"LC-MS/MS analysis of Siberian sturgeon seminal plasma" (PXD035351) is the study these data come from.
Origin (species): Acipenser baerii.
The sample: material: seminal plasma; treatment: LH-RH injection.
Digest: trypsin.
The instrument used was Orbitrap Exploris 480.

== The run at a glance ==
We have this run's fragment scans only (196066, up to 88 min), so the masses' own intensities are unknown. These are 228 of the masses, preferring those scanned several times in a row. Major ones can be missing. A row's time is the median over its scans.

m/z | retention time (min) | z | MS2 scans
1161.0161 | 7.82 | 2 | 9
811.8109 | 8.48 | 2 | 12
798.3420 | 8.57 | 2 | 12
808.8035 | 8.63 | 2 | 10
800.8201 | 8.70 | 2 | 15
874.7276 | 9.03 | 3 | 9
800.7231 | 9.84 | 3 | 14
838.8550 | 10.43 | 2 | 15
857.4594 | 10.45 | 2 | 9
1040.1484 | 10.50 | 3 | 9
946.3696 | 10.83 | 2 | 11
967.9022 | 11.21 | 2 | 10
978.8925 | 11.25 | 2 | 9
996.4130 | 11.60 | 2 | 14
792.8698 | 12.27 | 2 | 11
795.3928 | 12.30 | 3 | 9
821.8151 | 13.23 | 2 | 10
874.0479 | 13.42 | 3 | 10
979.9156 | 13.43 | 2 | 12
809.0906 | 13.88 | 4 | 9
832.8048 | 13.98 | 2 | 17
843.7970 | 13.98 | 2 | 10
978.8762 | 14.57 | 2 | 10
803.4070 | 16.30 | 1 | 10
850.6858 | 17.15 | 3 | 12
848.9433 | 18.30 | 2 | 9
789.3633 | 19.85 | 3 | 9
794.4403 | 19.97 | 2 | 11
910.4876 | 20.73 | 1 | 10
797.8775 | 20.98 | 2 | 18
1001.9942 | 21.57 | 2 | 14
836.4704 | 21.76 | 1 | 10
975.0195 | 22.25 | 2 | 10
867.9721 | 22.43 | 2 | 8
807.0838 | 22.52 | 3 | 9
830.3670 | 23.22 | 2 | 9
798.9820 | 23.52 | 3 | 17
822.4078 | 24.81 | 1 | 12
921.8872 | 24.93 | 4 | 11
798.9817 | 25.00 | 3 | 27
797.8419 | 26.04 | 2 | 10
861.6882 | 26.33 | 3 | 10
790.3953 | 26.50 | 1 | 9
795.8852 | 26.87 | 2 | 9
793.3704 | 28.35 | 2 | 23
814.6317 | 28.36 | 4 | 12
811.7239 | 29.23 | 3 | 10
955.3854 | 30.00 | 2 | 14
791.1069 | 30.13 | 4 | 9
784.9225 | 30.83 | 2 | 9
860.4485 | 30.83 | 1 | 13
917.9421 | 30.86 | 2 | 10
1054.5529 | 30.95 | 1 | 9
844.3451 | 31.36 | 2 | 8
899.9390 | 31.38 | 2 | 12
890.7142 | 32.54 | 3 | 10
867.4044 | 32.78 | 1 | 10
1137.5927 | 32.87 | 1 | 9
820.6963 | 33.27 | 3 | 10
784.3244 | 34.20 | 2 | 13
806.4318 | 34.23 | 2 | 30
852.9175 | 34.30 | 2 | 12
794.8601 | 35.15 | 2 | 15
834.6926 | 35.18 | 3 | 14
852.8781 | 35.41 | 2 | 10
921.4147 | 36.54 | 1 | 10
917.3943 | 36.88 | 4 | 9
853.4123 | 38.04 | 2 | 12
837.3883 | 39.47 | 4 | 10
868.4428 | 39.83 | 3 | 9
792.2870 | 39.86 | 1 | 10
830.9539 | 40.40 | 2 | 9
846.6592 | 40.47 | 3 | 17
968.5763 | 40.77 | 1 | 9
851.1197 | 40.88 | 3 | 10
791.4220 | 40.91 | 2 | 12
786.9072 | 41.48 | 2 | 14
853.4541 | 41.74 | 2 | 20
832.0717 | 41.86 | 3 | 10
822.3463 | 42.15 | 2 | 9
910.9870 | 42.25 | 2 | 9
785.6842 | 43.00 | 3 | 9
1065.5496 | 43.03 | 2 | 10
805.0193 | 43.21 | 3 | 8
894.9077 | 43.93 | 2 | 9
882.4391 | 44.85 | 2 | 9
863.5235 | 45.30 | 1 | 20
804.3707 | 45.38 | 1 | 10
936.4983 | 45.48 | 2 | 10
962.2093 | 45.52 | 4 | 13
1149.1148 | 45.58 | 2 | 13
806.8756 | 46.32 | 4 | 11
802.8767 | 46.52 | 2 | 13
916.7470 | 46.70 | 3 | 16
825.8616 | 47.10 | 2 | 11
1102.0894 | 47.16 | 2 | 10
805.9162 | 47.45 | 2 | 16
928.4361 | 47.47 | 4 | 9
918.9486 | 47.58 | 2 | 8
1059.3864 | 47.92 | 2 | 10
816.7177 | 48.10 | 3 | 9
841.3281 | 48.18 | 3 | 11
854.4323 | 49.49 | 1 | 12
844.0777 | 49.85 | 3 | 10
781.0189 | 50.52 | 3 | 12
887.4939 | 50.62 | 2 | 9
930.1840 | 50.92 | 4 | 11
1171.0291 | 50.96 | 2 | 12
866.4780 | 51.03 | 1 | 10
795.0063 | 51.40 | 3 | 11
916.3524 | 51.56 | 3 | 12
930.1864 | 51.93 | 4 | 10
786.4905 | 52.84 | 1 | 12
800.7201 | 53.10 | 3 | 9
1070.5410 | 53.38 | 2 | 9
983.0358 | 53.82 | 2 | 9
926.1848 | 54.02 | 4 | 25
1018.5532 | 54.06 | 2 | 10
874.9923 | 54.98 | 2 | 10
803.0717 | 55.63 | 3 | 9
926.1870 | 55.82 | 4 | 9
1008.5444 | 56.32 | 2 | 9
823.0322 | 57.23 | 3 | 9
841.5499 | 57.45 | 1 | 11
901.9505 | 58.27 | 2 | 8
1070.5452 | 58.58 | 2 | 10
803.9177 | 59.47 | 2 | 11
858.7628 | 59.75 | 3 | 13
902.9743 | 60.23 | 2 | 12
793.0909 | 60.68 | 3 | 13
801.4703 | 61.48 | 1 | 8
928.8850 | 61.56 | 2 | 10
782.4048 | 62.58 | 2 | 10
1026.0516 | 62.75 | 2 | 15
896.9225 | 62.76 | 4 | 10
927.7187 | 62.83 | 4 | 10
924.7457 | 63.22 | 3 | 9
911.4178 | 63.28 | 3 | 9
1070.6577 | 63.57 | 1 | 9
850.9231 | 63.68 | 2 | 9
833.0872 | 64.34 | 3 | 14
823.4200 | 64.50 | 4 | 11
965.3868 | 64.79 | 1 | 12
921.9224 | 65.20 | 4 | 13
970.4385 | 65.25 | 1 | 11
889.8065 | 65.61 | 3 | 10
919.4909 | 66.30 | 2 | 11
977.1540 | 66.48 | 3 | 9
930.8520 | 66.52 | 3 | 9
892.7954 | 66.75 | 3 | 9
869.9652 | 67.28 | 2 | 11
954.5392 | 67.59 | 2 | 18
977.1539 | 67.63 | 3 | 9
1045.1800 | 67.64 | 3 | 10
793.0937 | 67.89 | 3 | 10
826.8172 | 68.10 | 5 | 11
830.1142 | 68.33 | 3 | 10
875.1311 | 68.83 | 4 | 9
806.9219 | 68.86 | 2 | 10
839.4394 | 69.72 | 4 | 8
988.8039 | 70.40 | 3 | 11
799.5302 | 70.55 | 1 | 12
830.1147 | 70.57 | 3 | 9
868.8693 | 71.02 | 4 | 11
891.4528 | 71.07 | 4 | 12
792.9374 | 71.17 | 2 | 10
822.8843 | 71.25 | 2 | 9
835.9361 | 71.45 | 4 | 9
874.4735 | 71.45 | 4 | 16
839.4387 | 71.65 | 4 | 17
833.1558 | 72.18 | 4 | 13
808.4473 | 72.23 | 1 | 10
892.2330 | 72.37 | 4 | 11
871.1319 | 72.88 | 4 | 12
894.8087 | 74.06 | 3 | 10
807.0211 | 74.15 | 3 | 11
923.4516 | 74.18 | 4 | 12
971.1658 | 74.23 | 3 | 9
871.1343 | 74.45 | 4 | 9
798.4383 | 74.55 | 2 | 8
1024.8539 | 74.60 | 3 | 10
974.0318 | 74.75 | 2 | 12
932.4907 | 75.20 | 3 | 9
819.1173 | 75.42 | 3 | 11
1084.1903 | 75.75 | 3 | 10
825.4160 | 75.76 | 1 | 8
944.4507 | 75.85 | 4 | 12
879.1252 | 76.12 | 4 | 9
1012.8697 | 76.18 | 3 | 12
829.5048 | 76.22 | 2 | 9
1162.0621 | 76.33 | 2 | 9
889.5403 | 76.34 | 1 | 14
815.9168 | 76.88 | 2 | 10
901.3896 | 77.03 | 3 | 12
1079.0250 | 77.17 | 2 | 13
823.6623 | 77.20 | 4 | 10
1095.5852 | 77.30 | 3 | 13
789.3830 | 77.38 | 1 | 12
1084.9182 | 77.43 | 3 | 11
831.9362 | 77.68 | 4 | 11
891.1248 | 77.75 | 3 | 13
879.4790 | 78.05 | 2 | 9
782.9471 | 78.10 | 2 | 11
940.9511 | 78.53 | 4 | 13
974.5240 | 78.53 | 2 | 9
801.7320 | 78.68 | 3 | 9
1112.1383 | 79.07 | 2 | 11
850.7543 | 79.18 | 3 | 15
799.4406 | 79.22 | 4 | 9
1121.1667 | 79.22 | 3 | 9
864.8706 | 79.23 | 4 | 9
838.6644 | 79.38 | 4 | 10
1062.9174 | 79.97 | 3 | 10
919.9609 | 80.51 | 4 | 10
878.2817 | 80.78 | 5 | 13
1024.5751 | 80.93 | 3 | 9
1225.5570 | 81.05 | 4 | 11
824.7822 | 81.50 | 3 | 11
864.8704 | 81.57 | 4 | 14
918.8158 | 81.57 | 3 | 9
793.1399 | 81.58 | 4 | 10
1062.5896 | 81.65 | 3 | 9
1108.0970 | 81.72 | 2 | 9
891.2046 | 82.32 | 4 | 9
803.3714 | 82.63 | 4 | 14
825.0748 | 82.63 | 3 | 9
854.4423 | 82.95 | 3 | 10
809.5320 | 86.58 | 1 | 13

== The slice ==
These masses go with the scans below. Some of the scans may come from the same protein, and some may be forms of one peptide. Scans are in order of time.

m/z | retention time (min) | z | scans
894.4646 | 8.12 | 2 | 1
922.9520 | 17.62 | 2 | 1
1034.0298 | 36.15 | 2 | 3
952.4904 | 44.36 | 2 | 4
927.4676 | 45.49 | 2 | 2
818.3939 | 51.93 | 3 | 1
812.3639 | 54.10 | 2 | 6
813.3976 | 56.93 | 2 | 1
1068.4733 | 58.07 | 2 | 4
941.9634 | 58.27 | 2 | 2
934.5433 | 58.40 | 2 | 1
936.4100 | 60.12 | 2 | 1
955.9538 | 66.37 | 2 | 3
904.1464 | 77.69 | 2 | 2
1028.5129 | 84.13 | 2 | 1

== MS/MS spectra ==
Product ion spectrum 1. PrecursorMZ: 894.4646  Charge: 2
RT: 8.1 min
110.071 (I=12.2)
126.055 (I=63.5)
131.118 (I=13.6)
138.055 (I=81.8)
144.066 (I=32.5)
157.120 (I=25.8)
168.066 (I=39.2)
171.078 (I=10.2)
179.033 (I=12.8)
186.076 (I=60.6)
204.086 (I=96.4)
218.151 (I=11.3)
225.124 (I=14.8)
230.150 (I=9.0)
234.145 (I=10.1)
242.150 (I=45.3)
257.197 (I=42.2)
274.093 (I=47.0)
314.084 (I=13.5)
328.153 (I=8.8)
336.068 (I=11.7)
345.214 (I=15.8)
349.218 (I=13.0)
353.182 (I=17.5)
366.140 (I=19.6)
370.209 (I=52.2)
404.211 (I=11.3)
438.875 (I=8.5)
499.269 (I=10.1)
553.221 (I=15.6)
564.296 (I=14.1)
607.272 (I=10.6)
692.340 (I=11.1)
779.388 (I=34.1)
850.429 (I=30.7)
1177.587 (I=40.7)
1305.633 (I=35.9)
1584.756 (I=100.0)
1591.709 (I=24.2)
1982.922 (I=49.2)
Plausible peptides:
* IQQLQAQQASQSGTTKA [almost certain, 99%]
Protein: Prefoldin subunit 5 (PFDN5, A0AAD8CJ95, Acipenser oxyrinchus)
Ions assigned:
218.151: y2
225.124: b2-NH3
242.150: b2
353.182: b3-NH3
370.209: b3
564.296: y6
779.388: y8
850.429: y9
1177.587: y12
1305.633: y13

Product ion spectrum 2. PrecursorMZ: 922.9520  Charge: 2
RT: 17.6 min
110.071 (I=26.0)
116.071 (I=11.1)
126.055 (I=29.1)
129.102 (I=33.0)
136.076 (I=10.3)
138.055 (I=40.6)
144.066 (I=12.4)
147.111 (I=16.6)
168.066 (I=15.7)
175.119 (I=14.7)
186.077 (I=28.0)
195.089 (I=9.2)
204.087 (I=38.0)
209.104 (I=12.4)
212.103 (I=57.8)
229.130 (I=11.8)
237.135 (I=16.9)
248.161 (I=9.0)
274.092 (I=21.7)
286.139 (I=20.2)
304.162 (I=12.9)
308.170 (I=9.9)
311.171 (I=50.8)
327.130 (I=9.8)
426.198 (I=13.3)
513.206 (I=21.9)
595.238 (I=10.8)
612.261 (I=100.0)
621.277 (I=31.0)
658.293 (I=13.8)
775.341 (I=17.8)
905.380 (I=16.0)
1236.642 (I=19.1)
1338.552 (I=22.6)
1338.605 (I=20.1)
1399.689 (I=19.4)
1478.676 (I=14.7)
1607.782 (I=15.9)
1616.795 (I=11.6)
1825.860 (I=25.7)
Plausible peptides:
* VHAHYGQFTLQNEATK as its M+1 isotope [highly likely, 85%]
Protein: Fibrinogen beta chain (EOD39_15608, A0A444UCL7, Acipenser ruthenus)
Ions assigned:
110.071: immonium H
129.102: y1-H2O
136.076: immonium Y
147.111: y1
237.135: b2
248.161: y2
308.170: b3
1399.689: y12
1607.782: y14

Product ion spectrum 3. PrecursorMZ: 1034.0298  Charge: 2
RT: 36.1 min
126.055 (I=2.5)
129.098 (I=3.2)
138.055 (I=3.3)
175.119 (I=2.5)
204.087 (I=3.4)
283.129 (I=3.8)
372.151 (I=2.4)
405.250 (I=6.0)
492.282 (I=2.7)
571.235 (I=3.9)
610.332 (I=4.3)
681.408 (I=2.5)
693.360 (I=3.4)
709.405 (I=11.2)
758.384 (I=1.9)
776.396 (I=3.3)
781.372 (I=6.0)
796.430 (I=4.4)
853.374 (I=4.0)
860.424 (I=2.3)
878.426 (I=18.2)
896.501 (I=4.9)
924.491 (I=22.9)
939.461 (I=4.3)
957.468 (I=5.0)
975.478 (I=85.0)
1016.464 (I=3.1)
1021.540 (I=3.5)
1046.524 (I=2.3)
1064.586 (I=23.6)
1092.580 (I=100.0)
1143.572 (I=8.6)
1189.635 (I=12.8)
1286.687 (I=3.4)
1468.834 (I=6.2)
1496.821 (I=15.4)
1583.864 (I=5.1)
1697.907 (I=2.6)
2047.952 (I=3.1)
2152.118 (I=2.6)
Plausible peptides:
* GREGPIVSQPAPPPISGGSTY [almost certain, 99%]
Protein: Fibrinogen beta chain (EOD39_15608, A0A444UCL7, Acipenser ruthenus)
Ions assigned:
283.129: y2
405.250: internal PPPI
492.282: internal PPPIS
571.235: y6
610.332: b6
681.408: a7
709.405: b7
781.372: y8
796.430: b8
860.424: y9-H2O
878.426: y9
896.501: a9
924.491: b9
957.468: y10-H2O
975.478: y10
1021.540: b10
1046.524: y11
1064.586: a11
1092.580: b11
1143.572: y12
1189.635: b12
1286.687: b13
1468.834: a15
1496.821: b15
1583.864: b16
1697.907: b18

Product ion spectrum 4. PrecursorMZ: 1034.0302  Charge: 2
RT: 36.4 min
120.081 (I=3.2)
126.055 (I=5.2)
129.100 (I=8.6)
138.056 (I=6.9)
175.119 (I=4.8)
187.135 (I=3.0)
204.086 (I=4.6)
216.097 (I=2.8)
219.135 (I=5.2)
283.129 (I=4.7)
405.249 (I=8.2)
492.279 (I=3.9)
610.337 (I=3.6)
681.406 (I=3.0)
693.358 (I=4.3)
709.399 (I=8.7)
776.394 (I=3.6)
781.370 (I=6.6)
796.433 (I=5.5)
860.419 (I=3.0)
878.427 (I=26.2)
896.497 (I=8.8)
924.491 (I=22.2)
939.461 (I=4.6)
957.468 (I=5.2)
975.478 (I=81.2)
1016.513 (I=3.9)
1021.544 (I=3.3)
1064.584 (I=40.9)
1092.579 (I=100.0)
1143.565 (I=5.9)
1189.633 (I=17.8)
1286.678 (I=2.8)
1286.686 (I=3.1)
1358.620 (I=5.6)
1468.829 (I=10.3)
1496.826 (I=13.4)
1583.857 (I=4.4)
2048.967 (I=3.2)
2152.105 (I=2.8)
Same precursor as scan 3 and at about the same time. Recurring here: scan 3's b13, b15, b16, y2, y8, y9, y10 and y12.
Plausible peptides:
* GREGPIVSQPAPPPISGGSTY [almost certain, 99%]
Protein: Fibrinogen beta chain (EOD39_15608, A0A444UCL7, Acipenser ruthenus)
Ions assigned:
216.097: internal SQ
283.129: y2
405.249: internal PPPI
492.279: internal PPPIS
610.337: b6
681.406: a7
709.399: b7
781.370: y8
796.433: b8
860.419: y9-H2O
878.427: y9
896.497: a9
924.491: b9
957.468: y10-H2O
975.478: y10
1021.544: b10
1064.584: a11
1092.579: b11
1143.565: y12
1189.633: b12
1286.686: b13
1468.829: a15
1496.826: b15
1583.857: b16

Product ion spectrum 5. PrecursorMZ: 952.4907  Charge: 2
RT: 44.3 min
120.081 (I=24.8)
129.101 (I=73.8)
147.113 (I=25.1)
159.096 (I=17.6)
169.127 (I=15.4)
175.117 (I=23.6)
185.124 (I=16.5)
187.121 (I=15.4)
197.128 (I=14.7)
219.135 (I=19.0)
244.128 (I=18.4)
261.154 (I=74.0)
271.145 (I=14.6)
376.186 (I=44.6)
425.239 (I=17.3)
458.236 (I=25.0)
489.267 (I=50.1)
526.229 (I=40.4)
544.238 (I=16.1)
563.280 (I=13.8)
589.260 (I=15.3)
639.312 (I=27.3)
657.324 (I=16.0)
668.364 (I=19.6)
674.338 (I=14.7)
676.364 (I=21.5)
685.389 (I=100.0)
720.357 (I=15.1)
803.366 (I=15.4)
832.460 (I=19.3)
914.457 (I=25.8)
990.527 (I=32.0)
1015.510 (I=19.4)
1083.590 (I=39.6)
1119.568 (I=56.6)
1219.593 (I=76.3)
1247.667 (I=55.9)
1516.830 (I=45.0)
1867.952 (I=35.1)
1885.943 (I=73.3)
Plausible peptides:
* GTGGDGVLKETGFPVLDNK [almost certain, 99%]
Protein: Plasminogen (EOD39_6000, A0A662YZN9, Acipenser ruthenus)
Ions assigned:
120.081: immonium F
129.101: y1-H2O
147.113: y1
197.128: internal PV
244.128: y2-NH3
261.154: y2
376.186: y3
425.239: internal PVLD
489.267: y4
526.229: b7-H2O
544.238: b7
639.312: b8-H2O
657.324: b8
668.364: y6-NH3
685.389: y6
832.460: y7
914.457: b10
990.527: y9
1015.510: b11
1119.568: y10
1219.593: b13
1247.667: y11
1516.830: y14

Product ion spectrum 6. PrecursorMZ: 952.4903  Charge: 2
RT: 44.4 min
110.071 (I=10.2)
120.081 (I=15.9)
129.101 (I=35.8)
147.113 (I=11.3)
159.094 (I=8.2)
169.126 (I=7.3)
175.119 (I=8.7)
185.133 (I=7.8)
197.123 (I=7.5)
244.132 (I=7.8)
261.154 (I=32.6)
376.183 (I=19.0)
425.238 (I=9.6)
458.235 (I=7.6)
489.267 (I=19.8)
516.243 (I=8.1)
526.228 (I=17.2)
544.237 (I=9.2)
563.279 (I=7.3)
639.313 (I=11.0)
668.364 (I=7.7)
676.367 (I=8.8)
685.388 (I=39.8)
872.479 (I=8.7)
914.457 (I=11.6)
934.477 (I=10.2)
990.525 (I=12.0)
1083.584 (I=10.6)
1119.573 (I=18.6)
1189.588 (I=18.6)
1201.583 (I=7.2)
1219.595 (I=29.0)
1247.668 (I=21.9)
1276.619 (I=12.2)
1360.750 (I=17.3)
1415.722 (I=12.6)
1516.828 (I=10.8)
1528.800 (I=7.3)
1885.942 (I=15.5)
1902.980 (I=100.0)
The same precursor as scan 5 and at about the same time. Shared peaks include scan 5's y2, y3, y4, y6, y9, y10, y11 and y14.
Plausible peptides:
* GTGGDGVLKETGFPVLDNK [almost certain, 99%]
Protein: Plasminogen (EOD39_6000, A0A662YZN9, Acipenser ruthenus)
Ions assigned:
120.081: immonium F
129.101: y1-H2O
147.113: y1
244.132: y2-NH3
261.154: y2
376.183: y3
425.238: internal PVLD
489.267: y4
516.243: a7
526.228: b7-H2O
544.237: b7
639.313: b8-H2O
668.364: y6-NH3
685.388: y6
914.457: b10
990.525: y9
1119.573: y10
1201.583: b13-H2O
1219.595: b13
1247.668: y11
1360.750: y12
1415.722: b15
1516.828: y14
1528.800: b16

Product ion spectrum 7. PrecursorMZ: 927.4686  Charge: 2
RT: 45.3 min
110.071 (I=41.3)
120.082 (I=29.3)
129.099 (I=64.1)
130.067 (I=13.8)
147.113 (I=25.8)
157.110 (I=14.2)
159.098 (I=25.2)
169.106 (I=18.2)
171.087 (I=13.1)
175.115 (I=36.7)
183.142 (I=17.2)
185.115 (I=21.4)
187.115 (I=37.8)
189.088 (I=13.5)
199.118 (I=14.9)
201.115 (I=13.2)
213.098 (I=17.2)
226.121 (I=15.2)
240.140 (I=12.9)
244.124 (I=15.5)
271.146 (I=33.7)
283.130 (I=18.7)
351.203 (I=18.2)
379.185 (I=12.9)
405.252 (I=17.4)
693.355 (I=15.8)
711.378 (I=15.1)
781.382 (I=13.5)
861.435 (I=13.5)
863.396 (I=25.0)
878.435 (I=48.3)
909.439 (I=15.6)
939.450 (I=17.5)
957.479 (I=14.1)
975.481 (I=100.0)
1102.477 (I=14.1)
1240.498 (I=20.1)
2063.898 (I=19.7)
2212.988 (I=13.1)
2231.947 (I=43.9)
Relative to scan 3, this peptide measures about 213.12 Da lighter. Shared peaks include that scan's y2, y8, y9 and y10. Shifted by that mass: that scan's b9 to 711.378 (b7 here).
Plausible peptides:
* EGPIVSQPAPPPISGGSTY [highly likely, 90%]
Protein: Fibrinogen beta chain (EOD39_15608, A0A444UCL7, Acipenser ruthenus)
Ions assigned:
283.130: y2
405.252: internal PPPI
693.355: b7-H2O
711.378: b7
781.382: y8
861.435: b9-H2O
878.435: y9
957.479: y10-H2O
975.481: y10

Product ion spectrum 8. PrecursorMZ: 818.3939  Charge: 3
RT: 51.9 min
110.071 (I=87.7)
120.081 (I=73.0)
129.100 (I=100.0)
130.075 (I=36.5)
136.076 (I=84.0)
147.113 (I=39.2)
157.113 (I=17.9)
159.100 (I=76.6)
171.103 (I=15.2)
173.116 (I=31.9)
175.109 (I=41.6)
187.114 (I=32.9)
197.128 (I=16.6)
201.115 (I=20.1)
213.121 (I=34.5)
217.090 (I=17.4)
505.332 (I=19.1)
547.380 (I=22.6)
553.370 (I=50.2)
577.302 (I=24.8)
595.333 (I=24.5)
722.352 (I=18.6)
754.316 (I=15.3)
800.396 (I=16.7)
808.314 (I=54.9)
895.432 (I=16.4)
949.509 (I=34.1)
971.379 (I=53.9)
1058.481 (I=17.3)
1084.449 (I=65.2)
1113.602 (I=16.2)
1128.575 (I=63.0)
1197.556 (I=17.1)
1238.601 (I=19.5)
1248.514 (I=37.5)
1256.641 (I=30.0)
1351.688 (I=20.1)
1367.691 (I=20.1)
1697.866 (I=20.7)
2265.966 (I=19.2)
Plausible peptides:
* KGGDSSEM(ox)YLIQPDSFFKPYK [highly likely, 90%]
Protein: Fibrinogen beta chain (EOD39_15608, A0A444UCL7, Acipenser ruthenus)
Ions assigned:
120.081: immonium F
136.076: immonium Y
147.113: y1
722.352: internal PDSFFK
808.314: b8
971.379: b9
1128.575: y9
1197.556: b11
1256.641: y10

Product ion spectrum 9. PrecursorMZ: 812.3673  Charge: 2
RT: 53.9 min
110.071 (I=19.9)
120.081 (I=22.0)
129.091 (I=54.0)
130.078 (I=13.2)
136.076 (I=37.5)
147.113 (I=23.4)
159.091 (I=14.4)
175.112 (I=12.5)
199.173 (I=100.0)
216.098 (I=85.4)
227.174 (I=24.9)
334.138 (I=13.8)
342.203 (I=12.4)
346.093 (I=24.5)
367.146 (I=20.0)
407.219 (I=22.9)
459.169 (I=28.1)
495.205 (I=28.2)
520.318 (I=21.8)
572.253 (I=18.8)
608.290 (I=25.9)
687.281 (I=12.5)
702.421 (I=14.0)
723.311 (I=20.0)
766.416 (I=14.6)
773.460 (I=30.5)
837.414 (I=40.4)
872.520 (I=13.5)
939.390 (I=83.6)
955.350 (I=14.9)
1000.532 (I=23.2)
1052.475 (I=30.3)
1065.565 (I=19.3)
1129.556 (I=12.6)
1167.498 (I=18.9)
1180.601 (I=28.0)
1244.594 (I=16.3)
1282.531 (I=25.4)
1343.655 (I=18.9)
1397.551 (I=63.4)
Plausible peptides:
* LLDDDITDDIQC(mmts)AK [almost certain, 99%]
Protein: lysozyme (EOD39_7700, A0A444U6E3, Acipenser ruthenus)
Ions assigned:
147.113: y1
227.174: b2
342.203: b3
367.146: y3
459.169: internal LDDD
495.205: y4
572.253: b5
608.290: y5
723.311: y6
939.390: y8
1052.475: y9
1167.498: y10
1282.531: y11
1397.551: y12

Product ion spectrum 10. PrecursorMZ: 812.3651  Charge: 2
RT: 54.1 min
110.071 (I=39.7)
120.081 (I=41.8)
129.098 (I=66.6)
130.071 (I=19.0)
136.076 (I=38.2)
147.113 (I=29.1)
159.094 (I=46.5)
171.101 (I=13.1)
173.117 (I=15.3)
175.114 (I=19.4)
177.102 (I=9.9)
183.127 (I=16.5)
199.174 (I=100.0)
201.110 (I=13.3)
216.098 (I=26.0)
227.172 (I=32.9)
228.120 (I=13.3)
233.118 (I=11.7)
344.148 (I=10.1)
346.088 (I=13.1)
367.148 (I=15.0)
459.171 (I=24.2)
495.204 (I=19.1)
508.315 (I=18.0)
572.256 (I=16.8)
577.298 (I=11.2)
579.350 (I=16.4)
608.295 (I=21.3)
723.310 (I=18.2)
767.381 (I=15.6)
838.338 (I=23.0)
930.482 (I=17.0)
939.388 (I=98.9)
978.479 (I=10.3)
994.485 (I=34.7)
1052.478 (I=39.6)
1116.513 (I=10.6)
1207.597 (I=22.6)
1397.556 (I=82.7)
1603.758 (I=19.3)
Same precursor as scan 9 and at about the same time. The peaks in common include that scan's y1, y3, y4, y5, y6, y8, y9 and y12.
Plausible peptides:
* LLDDDITDDIQC(mmts)AK [almost certain, 99%]
Protein: lysozyme (EOD39_7700, A0A444U6E3, Acipenser ruthenus)
Ions assigned:
147.113: y1
227.172: b2
344.148: internal LDD
346.088: internal DDD
367.148: y3
459.171: internal LDDD
495.204: y4
572.256: b5
608.295: y5
723.310: y6
838.338: y7
939.388: y8
1052.478: y9
1397.556: y12

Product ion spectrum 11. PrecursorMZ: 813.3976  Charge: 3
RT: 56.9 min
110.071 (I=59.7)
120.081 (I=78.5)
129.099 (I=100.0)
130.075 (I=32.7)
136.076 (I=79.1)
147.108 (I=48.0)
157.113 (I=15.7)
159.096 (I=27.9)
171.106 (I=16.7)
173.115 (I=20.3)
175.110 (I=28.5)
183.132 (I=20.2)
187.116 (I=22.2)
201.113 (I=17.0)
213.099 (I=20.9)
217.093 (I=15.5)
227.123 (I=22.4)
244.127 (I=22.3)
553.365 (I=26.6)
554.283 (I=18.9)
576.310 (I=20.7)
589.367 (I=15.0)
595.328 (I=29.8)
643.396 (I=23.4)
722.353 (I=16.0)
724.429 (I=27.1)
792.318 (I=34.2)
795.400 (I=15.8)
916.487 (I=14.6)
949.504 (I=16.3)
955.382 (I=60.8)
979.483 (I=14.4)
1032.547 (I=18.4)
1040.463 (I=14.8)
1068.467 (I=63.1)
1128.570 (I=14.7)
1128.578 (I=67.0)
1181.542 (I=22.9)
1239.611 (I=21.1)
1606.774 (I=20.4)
Plausible peptides:
* KGGDSSEMYLIQPDSFFKPYK as its M+1 isotope [highly likely, 90%]
Protein: Fibrinogen beta chain (EOD39_15608, A0A444UCL7, Acipenser ruthenus)
Ions assigned:
120.081: immonium F
136.076: immonium Y
722.353: internal PDSFFK
792.318: b8
916.487: y7
955.382: b9
1040.463: a10
1068.467: b10
1128.570: y9
1181.542: b11
1239.611: y10-NH3

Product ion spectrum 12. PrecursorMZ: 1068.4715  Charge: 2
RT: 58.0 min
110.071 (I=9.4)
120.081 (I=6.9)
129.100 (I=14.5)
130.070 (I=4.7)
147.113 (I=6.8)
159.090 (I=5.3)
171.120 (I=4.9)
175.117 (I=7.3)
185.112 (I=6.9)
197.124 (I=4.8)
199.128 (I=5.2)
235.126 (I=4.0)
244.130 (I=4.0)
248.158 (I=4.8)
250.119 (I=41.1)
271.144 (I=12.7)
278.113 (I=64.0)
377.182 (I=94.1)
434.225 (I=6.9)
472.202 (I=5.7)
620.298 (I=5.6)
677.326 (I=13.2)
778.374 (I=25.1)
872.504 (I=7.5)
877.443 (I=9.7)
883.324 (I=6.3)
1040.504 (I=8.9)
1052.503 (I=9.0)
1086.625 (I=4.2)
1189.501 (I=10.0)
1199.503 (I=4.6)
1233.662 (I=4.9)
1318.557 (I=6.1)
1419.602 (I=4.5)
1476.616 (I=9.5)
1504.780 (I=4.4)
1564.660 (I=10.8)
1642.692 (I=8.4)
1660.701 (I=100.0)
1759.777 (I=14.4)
Plausible peptides:
* NYVVPSGTEC(mmts)YVTGWGETK [almost certain, 99%]
Protein: Plasminogen (EOD39_6000, A0A662YZN9, Acipenser ruthenus)
Ions assigned:
147.113: y1
159.090: immonium W
248.158: y2
250.119: a2
278.113: b2
377.182: b3
434.225: y4
472.202: internal PSGTE
620.298: y5
677.326: y6
778.374: y7
877.443: y8
1040.504: y9
1189.501: y10
1318.557: y11
1419.602: y12
1476.616: y13
1642.692: y15-H2O
1660.701: y15

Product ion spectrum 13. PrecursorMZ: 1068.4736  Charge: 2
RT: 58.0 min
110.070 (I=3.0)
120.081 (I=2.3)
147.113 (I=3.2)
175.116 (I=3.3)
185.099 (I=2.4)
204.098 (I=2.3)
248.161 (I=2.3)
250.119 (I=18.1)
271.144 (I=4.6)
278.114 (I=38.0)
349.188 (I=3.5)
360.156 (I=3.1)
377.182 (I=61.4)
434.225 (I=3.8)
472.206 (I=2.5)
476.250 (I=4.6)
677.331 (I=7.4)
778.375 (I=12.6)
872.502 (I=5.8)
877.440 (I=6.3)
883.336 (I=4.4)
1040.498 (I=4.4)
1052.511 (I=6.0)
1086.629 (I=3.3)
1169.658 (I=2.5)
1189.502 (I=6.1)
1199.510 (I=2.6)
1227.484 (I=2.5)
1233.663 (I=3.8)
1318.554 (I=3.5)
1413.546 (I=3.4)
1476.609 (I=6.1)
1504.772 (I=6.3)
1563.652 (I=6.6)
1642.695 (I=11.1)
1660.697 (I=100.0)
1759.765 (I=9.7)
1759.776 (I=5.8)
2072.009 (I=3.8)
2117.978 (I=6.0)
The same precursor as scan 12 and at about the same time. The peaks in common include scan 12's y6, y7, y8, y9, y10, y11, y13 and y15.
Plausible peptides:
* NYVVPSGTEC(mmts)YVTGWGETK [almost certain, 99%]
Protein: Plasminogen (EOD39_6000, A0A662YZN9, Acipenser ruthenus)
Ions assigned:
147.113: y1
248.161: y2
250.119: a2
278.114: b2
349.188: a3
360.156: b3-NH3
377.182: b3
434.225: y4
472.206: internal PSGTE
476.250: b4
677.331: y6
778.375: y7
877.440: y8
1040.498: y9
1189.502: y10
1318.554: y11
1476.609: y13
1563.652: y14
1642.695: y15-H2O
1660.697: y15
1759.765: b16

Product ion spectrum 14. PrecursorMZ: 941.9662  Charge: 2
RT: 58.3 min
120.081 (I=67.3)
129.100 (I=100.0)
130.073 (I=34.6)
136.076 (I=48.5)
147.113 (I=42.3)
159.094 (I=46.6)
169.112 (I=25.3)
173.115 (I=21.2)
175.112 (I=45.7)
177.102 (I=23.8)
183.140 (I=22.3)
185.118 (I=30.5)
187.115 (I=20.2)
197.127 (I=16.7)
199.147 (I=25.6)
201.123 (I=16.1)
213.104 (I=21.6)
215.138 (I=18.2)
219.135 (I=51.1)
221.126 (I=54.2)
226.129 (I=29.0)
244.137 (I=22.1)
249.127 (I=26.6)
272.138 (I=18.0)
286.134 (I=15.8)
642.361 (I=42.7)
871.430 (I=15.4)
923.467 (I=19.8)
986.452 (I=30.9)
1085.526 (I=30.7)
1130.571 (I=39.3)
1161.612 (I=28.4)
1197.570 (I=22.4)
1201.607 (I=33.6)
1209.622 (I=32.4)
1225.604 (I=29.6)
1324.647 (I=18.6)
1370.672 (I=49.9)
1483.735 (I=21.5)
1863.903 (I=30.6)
Plausible peptides: unknown

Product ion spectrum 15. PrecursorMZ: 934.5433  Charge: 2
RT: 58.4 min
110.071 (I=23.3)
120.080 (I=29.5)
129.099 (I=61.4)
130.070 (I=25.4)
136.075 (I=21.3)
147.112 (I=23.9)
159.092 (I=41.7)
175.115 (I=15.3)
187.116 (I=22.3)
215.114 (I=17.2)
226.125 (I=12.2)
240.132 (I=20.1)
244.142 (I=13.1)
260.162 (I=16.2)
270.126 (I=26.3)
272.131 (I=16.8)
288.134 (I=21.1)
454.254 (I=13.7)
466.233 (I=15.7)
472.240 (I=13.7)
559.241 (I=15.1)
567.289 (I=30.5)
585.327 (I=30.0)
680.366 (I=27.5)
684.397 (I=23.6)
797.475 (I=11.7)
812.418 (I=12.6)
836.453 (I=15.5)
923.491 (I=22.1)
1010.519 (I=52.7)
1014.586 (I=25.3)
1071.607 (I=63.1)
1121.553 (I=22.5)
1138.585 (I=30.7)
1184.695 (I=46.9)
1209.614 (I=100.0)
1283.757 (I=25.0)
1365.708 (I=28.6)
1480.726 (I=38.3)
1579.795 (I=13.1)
Plausible peptides:
* DVEKLVLGPSGTDIALIK [highly likely, 90%]
Protein: Plasminogen (EOD39_6000, A0A662YZN9, Acipenser ruthenus)
Ions assigned:
147.112: y1
472.240: b4
585.327: b5
684.397: b6
797.475: b7
1014.586: y10
1071.607: y11
1184.695: y12
1283.757: y13

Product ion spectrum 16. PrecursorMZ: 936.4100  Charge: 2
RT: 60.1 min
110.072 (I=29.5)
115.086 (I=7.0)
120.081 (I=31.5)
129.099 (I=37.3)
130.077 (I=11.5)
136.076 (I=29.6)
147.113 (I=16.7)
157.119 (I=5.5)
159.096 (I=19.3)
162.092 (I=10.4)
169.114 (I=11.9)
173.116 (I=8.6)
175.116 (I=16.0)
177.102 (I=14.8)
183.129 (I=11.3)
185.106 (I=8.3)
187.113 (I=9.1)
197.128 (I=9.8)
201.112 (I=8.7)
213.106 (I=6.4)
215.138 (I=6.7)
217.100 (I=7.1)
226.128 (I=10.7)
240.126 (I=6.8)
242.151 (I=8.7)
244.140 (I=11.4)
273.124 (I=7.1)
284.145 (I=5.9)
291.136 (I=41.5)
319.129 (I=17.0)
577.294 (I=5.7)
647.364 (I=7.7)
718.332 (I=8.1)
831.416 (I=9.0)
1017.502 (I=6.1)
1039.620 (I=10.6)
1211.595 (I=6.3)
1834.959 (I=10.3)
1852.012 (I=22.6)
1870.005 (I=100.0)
Plausible peptides: unassigned

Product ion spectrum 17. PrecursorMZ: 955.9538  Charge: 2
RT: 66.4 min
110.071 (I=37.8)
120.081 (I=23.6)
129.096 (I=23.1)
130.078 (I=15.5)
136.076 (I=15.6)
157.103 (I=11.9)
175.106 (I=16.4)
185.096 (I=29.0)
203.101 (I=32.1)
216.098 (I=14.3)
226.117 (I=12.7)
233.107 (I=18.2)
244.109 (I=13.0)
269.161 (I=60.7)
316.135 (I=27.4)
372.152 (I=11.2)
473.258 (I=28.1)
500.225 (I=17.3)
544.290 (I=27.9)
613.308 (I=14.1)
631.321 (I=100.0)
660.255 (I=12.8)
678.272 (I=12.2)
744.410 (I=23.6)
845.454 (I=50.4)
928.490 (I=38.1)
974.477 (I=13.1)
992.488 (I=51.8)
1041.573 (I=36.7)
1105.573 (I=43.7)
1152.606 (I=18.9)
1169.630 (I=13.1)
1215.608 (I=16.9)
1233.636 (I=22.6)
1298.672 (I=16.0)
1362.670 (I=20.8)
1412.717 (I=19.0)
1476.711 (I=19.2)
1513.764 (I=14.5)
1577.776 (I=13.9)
Plausible peptides:
* KTC(mmts)NMTVIETIAEHFK [about even, 50%]
Protein: Calcium-activated potassium channel subunit beta-2 (Kcnmb2, A0AAD8DFY1, Acipenser oxyrinchus), if the peptide is right
Ions assigned:
110.071: immonium H
120.081: immonium F
544.290: y9++
613.308: y5-H2O
631.321: y5
744.410: y6
845.454: y7
974.477: y8
1169.630: y10-NH3

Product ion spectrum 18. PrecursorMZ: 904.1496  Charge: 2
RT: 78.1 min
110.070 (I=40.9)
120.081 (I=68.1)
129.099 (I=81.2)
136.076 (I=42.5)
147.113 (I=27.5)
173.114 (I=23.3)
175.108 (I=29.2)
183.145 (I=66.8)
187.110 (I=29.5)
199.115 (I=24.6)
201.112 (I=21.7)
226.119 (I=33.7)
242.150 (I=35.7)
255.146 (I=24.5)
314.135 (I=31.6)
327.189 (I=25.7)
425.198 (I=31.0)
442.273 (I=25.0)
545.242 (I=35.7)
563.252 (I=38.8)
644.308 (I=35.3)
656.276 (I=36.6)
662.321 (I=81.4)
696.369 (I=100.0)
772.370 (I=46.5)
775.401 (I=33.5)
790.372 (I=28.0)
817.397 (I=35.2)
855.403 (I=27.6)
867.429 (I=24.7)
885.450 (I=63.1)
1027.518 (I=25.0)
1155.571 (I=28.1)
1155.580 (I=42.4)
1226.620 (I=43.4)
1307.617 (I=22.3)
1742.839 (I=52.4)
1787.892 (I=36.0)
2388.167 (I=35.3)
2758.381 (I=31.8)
Plausible peptides: unidentified

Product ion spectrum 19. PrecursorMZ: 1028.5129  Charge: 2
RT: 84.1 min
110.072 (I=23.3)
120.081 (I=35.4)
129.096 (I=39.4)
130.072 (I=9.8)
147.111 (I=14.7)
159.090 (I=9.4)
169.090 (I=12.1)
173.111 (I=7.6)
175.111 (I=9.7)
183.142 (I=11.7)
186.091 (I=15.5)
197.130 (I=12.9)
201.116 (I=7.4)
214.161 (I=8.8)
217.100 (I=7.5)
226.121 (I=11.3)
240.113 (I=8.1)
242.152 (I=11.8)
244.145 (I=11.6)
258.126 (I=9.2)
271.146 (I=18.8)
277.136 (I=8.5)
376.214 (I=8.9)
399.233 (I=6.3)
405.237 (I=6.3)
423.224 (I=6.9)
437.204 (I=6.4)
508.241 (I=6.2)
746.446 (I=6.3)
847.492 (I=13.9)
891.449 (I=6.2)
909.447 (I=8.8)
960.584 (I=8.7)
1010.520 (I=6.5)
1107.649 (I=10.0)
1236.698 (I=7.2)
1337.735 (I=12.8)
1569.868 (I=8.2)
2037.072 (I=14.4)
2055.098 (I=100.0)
Plausible peptides:
* GQFEQETEFLTSSIAQLK [highly likely, 90%]
Protein: Prefoldin subunit 5 (PFDN5, A0AAD8CJ95, Acipenser oxyrinchus)
Ions assigned:
120.081: immonium F
147.111: y1
186.091: b2
746.446: y7
847.492: y8
960.584: y9
1107.649: y10
1236.698: y11
1337.735: y12

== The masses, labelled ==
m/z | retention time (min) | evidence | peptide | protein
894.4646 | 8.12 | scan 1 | IQQLQAQQASQSGTTKA | PFDN5
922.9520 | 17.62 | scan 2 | VHAHYGQFTLQNEATK as its M+1 isotope | Fibrinogen beta chain (A0A444UCL7)
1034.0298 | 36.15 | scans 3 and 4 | GREGPIVSQPAPPPISGGSTY | Fibrinogen beta chain (A0A444UCL7)
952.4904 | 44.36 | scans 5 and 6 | GTGGDGVLKETGFPVLDNK | Plasminogen (A0A662YZN9)
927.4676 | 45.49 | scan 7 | EGPIVSQPAPPPISGGSTY | Fibrinogen beta chain (A0A444UCL7)
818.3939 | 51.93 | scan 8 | KGGDSSEM(ox)YLIQPDSFFKPYK | Fibrinogen beta chain (A0A444UCL7)
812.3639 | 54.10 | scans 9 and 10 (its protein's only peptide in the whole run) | LLDDDITDDIQC(mmts)AK | lysozyme (A0A444U6E3) (rests on one peptide)
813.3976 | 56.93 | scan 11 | KGGDSSEMYLIQPDSFFKPYK as its M+1 isotope | Fibrinogen beta chain (A0A444UCL7)
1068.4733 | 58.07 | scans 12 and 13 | NYVVPSGTEC(mmts)YVTGWGETK | Plasminogen (A0A662YZN9)
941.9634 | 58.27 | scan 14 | not assigned | -
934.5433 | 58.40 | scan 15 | DVEKLVLGPSGTDIALIK | Plasminogen (A0A662YZN9)
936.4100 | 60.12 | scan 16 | not assigned | -
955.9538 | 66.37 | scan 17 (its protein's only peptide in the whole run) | KTC(mmts)NMTVIETIAEHFK (uncertain) | Kcnmb2, if the peptide is right (rests on one peptide)
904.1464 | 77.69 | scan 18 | not assigned | -
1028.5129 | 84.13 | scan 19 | GQFEQETEFLTSSIAQLK | PFDN5

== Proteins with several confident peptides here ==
- Scans 1 and 19: 2 peptides of Prefoldin subunit 5 (PFDN5, A0AAD8CJ95, Acipenser oxyrinchus). These scans cover residues 18-35 and 137-153 of its 153 residues.
- Scans 2, 3, 4, 7, 8 and 11: 4 peptides of Fibrinogen beta chain (EOD39_15608, A0A444UCL7, Acipenser ruthenus). These scans cover residues 42-62, 239-259 and 343-358 of its 472 residues.
- Scans 5, 6, 12, 13 and 15: 3 peptides of Plasminogen (EOD39_6000, A0A662YZN9, Acipenser ruthenus). These scans cover residues 739-756 and 776-813 of its 897 residues.